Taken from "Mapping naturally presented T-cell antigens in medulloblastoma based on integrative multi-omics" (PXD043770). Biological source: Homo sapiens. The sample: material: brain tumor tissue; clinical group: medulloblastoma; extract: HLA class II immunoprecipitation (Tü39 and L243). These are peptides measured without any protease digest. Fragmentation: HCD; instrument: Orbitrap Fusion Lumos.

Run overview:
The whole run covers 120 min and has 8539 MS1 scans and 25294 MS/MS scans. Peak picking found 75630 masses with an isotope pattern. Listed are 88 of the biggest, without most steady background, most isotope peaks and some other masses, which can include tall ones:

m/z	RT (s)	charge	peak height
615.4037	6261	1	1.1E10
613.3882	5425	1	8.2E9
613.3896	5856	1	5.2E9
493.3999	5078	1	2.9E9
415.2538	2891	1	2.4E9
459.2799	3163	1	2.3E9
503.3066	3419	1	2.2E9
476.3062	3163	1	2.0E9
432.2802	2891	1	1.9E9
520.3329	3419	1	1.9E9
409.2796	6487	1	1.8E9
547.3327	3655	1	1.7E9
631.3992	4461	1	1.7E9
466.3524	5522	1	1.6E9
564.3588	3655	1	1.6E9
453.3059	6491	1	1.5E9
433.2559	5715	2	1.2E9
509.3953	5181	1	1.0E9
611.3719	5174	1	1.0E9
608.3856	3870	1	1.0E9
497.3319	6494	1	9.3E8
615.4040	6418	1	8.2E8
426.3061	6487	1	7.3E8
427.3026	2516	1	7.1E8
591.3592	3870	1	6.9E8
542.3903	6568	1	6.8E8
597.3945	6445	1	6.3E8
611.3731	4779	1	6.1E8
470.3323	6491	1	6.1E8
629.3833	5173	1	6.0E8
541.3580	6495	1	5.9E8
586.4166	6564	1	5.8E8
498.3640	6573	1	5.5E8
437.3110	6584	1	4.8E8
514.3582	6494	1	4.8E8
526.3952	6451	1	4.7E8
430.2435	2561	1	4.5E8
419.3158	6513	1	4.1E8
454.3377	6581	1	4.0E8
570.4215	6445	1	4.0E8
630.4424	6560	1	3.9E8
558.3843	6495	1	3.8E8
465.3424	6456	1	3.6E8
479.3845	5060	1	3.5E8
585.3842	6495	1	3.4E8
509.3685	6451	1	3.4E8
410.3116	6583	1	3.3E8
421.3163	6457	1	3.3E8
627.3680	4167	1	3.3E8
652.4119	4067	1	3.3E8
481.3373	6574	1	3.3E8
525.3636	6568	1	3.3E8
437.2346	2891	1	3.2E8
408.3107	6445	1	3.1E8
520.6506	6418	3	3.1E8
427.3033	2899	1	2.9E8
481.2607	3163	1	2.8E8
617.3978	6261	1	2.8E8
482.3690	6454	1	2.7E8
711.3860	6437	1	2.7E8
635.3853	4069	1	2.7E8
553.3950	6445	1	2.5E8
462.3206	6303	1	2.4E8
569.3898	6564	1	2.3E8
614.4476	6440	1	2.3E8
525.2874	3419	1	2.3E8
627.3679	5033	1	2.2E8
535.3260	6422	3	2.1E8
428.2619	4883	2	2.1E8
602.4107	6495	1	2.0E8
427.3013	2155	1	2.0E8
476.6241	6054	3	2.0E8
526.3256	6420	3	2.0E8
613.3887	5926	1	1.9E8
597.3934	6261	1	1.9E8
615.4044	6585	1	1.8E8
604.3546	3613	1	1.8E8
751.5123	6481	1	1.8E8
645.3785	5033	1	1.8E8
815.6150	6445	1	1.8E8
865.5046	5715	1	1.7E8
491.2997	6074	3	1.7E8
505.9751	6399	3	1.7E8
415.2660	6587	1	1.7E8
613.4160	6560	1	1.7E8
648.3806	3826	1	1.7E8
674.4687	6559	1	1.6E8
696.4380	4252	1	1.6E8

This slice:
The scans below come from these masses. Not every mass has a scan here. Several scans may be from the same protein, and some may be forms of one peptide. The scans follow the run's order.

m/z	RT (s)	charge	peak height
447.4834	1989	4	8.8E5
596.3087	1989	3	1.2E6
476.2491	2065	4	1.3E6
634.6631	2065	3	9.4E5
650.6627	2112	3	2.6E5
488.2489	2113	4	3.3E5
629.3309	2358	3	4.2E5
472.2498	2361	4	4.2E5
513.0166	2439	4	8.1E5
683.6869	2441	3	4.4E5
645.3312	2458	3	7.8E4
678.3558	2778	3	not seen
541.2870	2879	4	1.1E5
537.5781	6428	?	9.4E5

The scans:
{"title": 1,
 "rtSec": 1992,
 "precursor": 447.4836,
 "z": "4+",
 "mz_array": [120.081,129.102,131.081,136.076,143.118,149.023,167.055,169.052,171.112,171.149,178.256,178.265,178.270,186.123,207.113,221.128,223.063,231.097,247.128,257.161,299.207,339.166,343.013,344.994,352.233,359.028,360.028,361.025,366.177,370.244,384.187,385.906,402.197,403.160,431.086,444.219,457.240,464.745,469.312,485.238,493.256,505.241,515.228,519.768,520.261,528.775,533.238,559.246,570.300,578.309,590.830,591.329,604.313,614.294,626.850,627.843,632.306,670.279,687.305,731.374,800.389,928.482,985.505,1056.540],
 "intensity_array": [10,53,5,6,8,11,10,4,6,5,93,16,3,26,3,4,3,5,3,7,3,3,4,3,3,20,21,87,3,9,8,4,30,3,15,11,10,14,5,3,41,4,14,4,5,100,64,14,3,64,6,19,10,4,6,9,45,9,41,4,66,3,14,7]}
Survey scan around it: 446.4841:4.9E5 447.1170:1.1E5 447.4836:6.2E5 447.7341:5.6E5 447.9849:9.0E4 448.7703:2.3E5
Peptide call: KGSEMVVAGKLQDRGPD
P(correct): 0.99
Fragment ions: 528.78 (y10++), 800.39 (y7), 578.31 (y11++), 533.24 (b5), 632.31 (b6), 493.26 (y9++), 687.31 (y6), 402.20 (b4), 186.12 (b2), 515.23 (b5-H2O), 464.75 (y8++), 985.51 (y9), 559.25 (y5), 444.22 (y4), 604.31 (a6), 627.84 (y12++), 370.24 (internal-KLQ), 670.28 (y6-NH3), 384.19 (b4-H2O), 143.12 (internal-VA-CO), 1056.54 (y10), 257.16 (internal-AGK), 171.11 (internal-VA), 520.26 (y10-NH3++), 231.10 (y2), 731.37 (b7), 519.77 (y10-H2O++), 614.29 (b6-H2O), 505.24 (a5), 299.21 (internal-GKL), 928.48 (y8)

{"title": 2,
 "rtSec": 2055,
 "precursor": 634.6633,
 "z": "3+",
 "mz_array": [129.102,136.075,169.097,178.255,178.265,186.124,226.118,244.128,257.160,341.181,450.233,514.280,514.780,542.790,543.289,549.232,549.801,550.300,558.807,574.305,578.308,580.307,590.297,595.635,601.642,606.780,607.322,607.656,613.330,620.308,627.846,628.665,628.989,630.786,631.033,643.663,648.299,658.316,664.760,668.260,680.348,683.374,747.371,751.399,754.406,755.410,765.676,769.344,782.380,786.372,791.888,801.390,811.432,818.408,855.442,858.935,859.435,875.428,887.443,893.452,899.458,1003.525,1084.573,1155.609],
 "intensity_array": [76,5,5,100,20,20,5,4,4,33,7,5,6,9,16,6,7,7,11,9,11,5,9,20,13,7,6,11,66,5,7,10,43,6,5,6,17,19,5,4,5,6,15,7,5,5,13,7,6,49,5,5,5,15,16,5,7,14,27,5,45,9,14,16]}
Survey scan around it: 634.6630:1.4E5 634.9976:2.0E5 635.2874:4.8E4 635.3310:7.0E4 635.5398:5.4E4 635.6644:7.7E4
Compared with scan 1, the neutral mass is about 115.06 Da heavier. Shared peaks include that scan's b2. Moved by the same mass: scan 1's b5 to 648.30 (b6 here), b6 to 747.37 (b7 here).
Peptide call: KGSEM(ox)VVAGKLQDRGPDV
P(correct): 0.99
Fragment ions: 613.33 (parent-CH4SO+++), 786.37 (y7), 899.46 (y8), 628.99 (parent-NH3+++), 887.44 (y17++), 186.12 (b2), 658.32 (y6), 648.30 (b6), 543.29 (y5), 1155.61 (y11), 855.44 (y17-CH4SO++), 747.37 (b7), 818.41 (b8), 1084.57 (y10), 875.43 (b9), 578.31 (y11++), 558.81 (b11++), 628.67 (parent-H2O+++), 1003.53 (b10), 542.79 (y10++), 627.85 (y12++), 859.44 (y16++ 13C), 550.30 (b11-H2O++ 13C), 769.34 (y7-NH3), 549.80 (b11-H2O++), 450.23 (y8++), 549.23 (b5), 683.37 (b7-CH4SO), 514.78 (y9++ 13C), 514.28 (y9++), 858.94 (y16++), 680.35 (b13++), 811.43 (b9-CH4SO), 620.31 (a6), 169.10 (b2-NH3), 754.41 (b8-CH4SO), 257.16 (internal-AGK)

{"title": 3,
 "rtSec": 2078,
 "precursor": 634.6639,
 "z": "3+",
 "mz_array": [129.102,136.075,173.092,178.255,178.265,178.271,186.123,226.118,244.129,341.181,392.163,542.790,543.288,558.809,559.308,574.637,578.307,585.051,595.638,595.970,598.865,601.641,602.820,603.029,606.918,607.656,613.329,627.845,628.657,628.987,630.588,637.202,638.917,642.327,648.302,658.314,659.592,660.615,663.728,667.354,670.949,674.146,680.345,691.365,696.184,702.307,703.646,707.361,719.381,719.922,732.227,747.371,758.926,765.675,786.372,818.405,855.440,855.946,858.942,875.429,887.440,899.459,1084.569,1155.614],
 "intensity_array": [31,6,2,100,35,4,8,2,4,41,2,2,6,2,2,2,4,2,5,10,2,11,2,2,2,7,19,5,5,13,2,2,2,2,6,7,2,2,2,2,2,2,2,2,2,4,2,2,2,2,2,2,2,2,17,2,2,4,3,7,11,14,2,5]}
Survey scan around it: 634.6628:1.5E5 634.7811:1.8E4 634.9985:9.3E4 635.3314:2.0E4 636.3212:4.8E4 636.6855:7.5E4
Same precursor as scan 2 and at about the same time. Shared peaks include that scan's y8, y10, y10++, y11, y11++, y12++, y16++ and y17++.
Peptide call: KGSEM(ox)VVAGKLQDRGPDV
P(correct): 0.99
Fragment ions: 613.33 (parent-CH4SO+++), 786.37 (y7), 899.46 (y8), 628.99 (parent-NH3+++), 887.44 (y17++), 186.12 (b2), 658.31 (y6), 875.43 (b9), 543.29 (y5), 648.30 (b6), 628.66 (parent-H2O+++), 1155.61 (y11), 627.85 (y12++), 578.31 (y11++), 858.94 (y16++), 818.41 (b8), 559.31 (b11++ 13C), 747.37 (b7), 1084.57 (y10), 558.81 (b11++), 680.35 (b13++), 855.44 (y17-CH4SO++), 542.79 (y10++)

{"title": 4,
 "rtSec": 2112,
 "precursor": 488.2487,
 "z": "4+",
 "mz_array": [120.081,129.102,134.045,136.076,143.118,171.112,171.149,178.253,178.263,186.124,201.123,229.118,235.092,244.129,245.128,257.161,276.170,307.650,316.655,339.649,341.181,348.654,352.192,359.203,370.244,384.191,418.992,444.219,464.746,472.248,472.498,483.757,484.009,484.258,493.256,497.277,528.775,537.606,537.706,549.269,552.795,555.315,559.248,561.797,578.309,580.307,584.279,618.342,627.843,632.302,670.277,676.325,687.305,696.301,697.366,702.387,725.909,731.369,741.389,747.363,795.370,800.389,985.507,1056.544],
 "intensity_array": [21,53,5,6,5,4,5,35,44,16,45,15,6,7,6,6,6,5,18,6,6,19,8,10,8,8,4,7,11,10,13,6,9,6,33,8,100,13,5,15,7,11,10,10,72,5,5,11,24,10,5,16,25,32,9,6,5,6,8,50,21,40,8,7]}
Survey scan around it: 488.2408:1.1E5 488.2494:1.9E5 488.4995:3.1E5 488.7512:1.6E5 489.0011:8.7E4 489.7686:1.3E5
Against scan 1, the neutral mass is about 163.06 Da heavier. The peaks in common include scan 1's y7, y8++, y9, y9++, y10, y10++, y11++ and y12++. Moved by the same mass: that scan's b5 to 696.30 (b6 here), b6 to 795.37 (b7 here).
Peptide call: FKGSEM(ox)VVAGKLQDRGPD
P(correct): 0.99
Fragment ions: 528.78 (y10++), 578.31 (y11++), 800.39 (y7), 493.26 (y9++), 696.30 (b6), 687.31 (y6), 627.84 (y12++), 120.08 (immonium F), 795.37 (b7), 348.65 (b6++), 186.12 (internal-KG), 549.27 (b5), 472.50 (parent-CH4SO++++ 13C), 464.75 (y8++), 632.30 (b6-CH4SO), 559.25 (y5), 472.25 (parent-CH4SO++++), 370.24 (internal-KLQ), 985.51 (y9), 444.22 (y4), 1056.54 (y10), 339.65 (b6-H2O++), 276.17 (b2), 257.16 (internal-AGK), 731.37 (b7-CH4SO), 670.28 (y6-NH3), 134.05 (y1), 143.12 (internal-VA-CO), 171.11 (internal-VA)

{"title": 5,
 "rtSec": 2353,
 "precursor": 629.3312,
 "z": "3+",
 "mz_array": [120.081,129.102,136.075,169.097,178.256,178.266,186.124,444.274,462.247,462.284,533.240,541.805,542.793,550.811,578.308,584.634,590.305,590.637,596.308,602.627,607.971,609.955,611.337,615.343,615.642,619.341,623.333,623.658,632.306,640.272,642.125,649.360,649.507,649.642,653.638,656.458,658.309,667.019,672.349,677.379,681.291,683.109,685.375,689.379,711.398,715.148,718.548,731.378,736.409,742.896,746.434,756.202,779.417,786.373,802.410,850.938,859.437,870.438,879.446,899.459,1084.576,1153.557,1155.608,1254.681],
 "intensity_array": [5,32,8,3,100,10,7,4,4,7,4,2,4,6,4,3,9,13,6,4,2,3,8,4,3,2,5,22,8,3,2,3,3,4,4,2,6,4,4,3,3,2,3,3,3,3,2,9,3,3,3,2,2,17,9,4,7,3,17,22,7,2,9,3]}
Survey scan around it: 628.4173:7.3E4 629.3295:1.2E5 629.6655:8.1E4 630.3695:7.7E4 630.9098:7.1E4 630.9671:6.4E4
Against scan 2, this peptide measures about 16.00 Da lighter. The peaks in common include that scan's b2, y6, y7, y8, y10, y10++, y11 and y11++. Shifted by that mass: scan 2's b5 to 533.24, b6 to 632.31, b7 to 731.38, b8 to 802.41, b9 to 859.44.
Peptide call: KGSEMVVAGKLQDRGPDV
P(correct): 0.99
Fragment ions: 623.66 (parent-NH3+++), 899.46 (y8), 879.45 (y17++), 786.37 (y7), 802.41 (b8), 1155.61 (y11), 731.38 (b7), 632.31 (b6), 1084.58 (y10), 859.44 (b9), 186.12 (b2), 658.31 (y6), 550.81 (b11++), 623.33 (parent-H2O+++), 578.31 (y11++), 850.94 (y16++), 672.35 (b13++), 542.79 (y10++), 533.24 (b5), 677.38 (y13++), 742.90 (y14++), 1254.68 (y12), 870.44 (y17-H2O++), 169.10 (b2-NH3), 541.81 (b11-H2O++)

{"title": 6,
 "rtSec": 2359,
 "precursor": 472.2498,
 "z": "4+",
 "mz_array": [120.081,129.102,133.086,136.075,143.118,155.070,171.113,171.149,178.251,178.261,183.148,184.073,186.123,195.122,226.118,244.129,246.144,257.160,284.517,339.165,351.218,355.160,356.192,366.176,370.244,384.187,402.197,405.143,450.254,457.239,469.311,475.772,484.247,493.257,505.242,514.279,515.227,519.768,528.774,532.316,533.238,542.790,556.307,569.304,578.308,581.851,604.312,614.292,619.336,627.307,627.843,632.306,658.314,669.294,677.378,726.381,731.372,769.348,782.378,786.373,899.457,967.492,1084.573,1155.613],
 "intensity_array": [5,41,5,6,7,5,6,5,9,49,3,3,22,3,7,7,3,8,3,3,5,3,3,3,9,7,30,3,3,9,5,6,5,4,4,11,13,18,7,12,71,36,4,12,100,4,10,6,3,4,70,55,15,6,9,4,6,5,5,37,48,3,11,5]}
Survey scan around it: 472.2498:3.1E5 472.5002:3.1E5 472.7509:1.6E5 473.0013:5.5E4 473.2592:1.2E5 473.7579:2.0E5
The same neutral mass as scan 5, at another charge and at about the same time. Recurring here: that scan's y6, y7, y8, y10, y10++, y11, y11++ and y13++.
Peptide call: KGSEMVVAGKLQDRGPDV
P(correct): 0.99
Fragment ions: 578.31 (y11++), 533.24 (b5), 627.84 (y12++), 632.31 (b6), 899.46 (y8), 786.37 (y7), 542.79 (y10++), 402.20 (b4), 186.12 (b2), 658.31 (y6), 515.23 (b5-H2O), 569.30 (y11-H2O++), 514.28 (y9++), 1084.57 (y10), 604.31 (a6), 370.24 (internal-KLQ), 677.38 (y13++), 257.16 (internal-AGK), 143.12 (internal-VA-CO), 384.19 (b4-H2O), 171.11 (internal-VA), 614.29 (b6-H2O), 731.37 (b7), 769.35 (y7-NH3), 1155.61 (y11), 505.24 (a5), 405.14 (internal-GSEM)

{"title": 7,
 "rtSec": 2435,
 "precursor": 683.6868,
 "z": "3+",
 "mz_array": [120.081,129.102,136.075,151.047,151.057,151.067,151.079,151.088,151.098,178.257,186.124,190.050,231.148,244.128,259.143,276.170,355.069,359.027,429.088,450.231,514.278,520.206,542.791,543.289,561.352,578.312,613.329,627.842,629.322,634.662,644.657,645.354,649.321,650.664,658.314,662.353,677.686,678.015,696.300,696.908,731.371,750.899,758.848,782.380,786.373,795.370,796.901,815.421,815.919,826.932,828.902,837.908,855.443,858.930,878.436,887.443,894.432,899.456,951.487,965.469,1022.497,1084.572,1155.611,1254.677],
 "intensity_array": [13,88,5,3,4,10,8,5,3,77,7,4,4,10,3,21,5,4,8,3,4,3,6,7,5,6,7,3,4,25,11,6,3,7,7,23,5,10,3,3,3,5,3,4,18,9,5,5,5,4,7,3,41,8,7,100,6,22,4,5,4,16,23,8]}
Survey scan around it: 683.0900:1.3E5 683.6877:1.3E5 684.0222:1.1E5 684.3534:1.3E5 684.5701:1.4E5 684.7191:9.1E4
Relative to scan 4, this peptide measures about 99.07 Da heavier. Shared peaks include that scan's b2, b6 and b7. Shifted by that mass, divided by the ion's charge: scan 4's y4 to 543.29 (y5 here), y5 to 658.31 (y6 here), y6 to 786.37 (y7 here), y7 to 899.46 (y8 here), y8++ to 514.28 (y9++ here).
Peptide call: FKGSEM(ox)VVAGKLQDRGPDV
P(correct): 0.99
Fragment ions: 887.44 (y17++), 855.44 (y17-CH4SO++), 634.66 (y18+++), 662.35 (parent-CH4SO+++), 1155.61 (y11), 899.46 (y8), 276.17 (b2), 786.37 (y7), 1084.57 (y10), 120.08 (immonium F), 678.02 (parent-NH3+++), 795.37 (b7), 1254.68 (y12), 858.93 (y16++), 878.44 (y17-H2O++), 186.12 (internal-KG), 543.29 (y5), 658.31 (y6), 578.31 (y11++), 542.79 (y10++), 894.43 (b8), 750.90 (y14++), 815.92 (y15++ 13C), 965.47 (b9), 677.69 (parent-H2O+++), 815.42 (y15++), 826.93 (y16-CH4SO++), 1022.50 (b10), 514.28 (y9++), 951.49 (y18++), 696.30 (b6), 450.23 (y8++), 627.84 (y12++), 259.14 (b2-NH3), 731.37 (b7-CH4SO)

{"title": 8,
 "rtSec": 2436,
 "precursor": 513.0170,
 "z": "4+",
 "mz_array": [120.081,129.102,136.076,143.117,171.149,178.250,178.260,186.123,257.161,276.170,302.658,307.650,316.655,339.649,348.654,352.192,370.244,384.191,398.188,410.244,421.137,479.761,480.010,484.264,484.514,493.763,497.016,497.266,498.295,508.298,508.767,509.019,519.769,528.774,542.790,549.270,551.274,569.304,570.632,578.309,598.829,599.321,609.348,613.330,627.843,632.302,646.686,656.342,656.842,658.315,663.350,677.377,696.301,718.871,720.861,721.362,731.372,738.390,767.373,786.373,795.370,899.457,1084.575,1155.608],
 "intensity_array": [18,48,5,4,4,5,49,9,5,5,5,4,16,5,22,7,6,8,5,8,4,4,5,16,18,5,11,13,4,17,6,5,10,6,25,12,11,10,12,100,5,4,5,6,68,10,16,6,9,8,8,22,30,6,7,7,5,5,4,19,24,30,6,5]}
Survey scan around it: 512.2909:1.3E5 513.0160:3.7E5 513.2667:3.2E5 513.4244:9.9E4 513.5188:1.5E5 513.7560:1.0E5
The same neutral mass as scan 7, in a different charge state and at about the same time. The peaks in common include scan 7's y6, y7, y8, y10, y10++, y11, y11++ and y12++.
Peptide call: FKGSEM(ox)VVAGKLQDRGPDV
P(correct): 0.99
Fragment ions: 578.31 (y11++), 627.84 (y12++), 696.30 (b6), 899.46 (y8), 542.79 (y10++), 795.37 (b7), 348.65 (b6++), 677.38 (y13++), 786.37 (y7), 120.08 (immonium F), 497.27 (parent-CH4SO++++ 13C), 549.27 (b5), 497.02 (parent-CH4SO++++), 632.30 (b6-CH4SO), 569.30 (y11-H2O++), 186.12 (internal-KG), 658.32 (y6), 370.24 (internal-KLQ), 1084.58 (y10), 276.17 (b2), 398.19 (b7++), 339.65 (b6-H2O++), 257.16 (internal-AGK), 731.37 (b7-CH4SO), 1155.61 (y11), 767.37 (a7), 421.14 (internal-GSEM(ox))

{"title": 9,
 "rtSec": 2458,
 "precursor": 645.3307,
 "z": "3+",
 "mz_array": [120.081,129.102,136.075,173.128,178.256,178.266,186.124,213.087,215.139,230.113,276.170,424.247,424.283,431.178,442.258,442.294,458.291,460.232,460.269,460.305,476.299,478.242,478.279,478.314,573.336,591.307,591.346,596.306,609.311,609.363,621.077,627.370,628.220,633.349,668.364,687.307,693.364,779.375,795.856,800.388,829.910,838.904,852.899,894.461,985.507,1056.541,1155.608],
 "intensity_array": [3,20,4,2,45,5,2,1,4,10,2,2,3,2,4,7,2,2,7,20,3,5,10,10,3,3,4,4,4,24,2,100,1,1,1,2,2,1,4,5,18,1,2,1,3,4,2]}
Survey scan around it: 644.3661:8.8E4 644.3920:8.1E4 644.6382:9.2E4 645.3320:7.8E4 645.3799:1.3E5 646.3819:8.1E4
Compared with scan 4, this peptide measures about 16.00 Da lighter. The peaks in common include scan 4's b2, y6, y7, y9 and y10. Moved by the same mass: that scan's b7 to 779.38.
Peptide call: FKGSEMVVAGKLQDRGPD
P(correct): 0.90
Fragment ions: 829.91 (y16++), 800.39 (y7), 596.31 (y17+++), 1056.54 (y10), 985.51 (y9), 120.08 (immonium F), 1155.61 (y11), 693.36 (y13++), 687.31 (y6), 276.17 (b2), 213.09 (y2-H2O), 779.38 (b7)

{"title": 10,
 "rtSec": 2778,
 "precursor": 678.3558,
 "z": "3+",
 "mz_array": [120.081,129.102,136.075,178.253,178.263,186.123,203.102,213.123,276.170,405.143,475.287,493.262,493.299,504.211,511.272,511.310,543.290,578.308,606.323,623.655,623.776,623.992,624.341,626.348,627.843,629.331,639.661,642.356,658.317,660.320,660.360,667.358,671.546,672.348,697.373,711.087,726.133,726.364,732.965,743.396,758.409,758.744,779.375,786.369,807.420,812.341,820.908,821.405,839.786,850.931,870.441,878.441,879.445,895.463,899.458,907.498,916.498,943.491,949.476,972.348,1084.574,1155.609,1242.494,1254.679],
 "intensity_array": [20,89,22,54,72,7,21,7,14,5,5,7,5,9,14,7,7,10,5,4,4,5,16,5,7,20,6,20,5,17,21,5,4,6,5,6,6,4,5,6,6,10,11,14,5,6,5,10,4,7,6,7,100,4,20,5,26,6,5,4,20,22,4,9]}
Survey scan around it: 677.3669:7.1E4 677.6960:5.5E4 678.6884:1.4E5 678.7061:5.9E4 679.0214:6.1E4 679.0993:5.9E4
Relative to scan 7, this peptide measures about 15.99 Da lighter. The peaks in common include scan 7's y6, y7, y8, y10, y11, y11++, y12 and y12++. Shifted by that mass, divided by the ion's charge: scan 7's b7 to 779.38, b8 to 878.44, b9 to 949.48, y15++ to 807.42, y16++ to 850.93.
Peptide call: FKGSEMVVAGKLQDRGPDV
P(correct): 0.99
Fragment ions: 879.45 (y17++), 1155.61 (y11), 899.46 (y8), 629.33 (y18+++), 120.08 (immonium F), 1084.57 (y10), 624.34 (b12++), 786.37 (y7), 276.17 (b2), 779.38 (b7), 578.31 (y11++), 1254.68 (y12), 850.93 (y16++), 878.44 (b8), 543.29 (y5), 627.84 (y12++), 943.49 (y18++), 672.35 (parent-H2O+++), 870.44 (y17-H2O++), 949.48 (b9), 405.14 (internal-GSEM), 658.32 (y6), 807.42 (y15++)

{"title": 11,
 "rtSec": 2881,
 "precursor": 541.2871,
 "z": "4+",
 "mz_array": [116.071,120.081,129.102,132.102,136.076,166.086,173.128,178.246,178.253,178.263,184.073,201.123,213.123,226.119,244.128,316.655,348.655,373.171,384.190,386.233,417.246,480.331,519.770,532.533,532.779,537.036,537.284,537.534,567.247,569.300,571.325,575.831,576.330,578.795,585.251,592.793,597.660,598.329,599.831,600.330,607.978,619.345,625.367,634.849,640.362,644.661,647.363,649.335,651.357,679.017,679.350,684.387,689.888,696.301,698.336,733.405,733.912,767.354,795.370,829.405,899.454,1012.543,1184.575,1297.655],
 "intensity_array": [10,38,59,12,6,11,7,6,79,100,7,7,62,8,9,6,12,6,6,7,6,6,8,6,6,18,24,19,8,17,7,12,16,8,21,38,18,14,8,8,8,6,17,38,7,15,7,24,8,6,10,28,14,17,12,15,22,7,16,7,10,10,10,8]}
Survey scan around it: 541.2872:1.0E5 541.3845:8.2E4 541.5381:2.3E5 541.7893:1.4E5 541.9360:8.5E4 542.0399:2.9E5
Relative to scan 8, this peptide measures about 113.08 Da heavier. Shared peaks include that scan's b6, b6++ and b7. Moved by the same mass, divided by the ion's charge: scan 8's y7 to 899.45 (y8 here), y8 to 1012.54 (y9 here), y11++ to 634.85 (y12++ here), y12++ to 684.39 (y13++ here).
Peptide call: FKGSEM(ox)VVAGKLQDRGPDVL
P(correct): 0.90
Fragment ions: 634.85 (y12++), 120.08 (immonium F), 684.39 (y13++), 537.28 (parent-NH3++++ 13C), 537.53 (parent-NH3++++ 13C2), 537.04 (parent-NH3++++), 696.30 (b6), 795.37 (b7), 644.66 (b18+++), 132.10 (y1), 348.66 (b6++), 899.45 (y8), 1012.54 (y9)

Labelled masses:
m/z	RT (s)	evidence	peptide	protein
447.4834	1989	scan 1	KGSEMVVAGKLQDRGPD	ITIH4
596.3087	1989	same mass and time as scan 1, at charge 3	KGSEMVVAGKLQDRGPD	ITIH4
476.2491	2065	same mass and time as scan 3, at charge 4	KGSEM(ox)VVAGKLQDRGPDV	ITIH4
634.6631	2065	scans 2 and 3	KGSEM(ox)VVAGKLQDRGPDV	ITIH4
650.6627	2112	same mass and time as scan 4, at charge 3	FKGSEM(ox)VVAGKLQDRGPD	ITIH4
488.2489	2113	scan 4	FKGSEM(ox)VVAGKLQDRGPD	ITIH4
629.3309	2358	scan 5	KGSEMVVAGKLQDRGPDV	ITIH4
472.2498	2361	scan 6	KGSEMVVAGKLQDRGPDV	ITIH4
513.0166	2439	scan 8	FKGSEM(ox)VVAGKLQDRGPDV	ITIH4
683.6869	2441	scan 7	FKGSEM(ox)VVAGKLQDRGPDV	ITIH4
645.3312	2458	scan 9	FKGSEMVVAGKLQDRGPD	ITIH4
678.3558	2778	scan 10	FKGSEMVVAGKLQDRGPDV	ITIH4
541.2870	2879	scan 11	FKGSEM(ox)VVAGKLQDRGPDVL	ITIH4
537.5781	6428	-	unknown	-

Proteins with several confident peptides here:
- Scans 1, 2, 3, 4, 5, 6, 7, 8, 9, 10 and 11: 5 peptides of Inter-alpha-trypsin inhibitor heavy chain H4 (ITIH4, Q14624). These scans cover residues 486-505 of its 930 residues.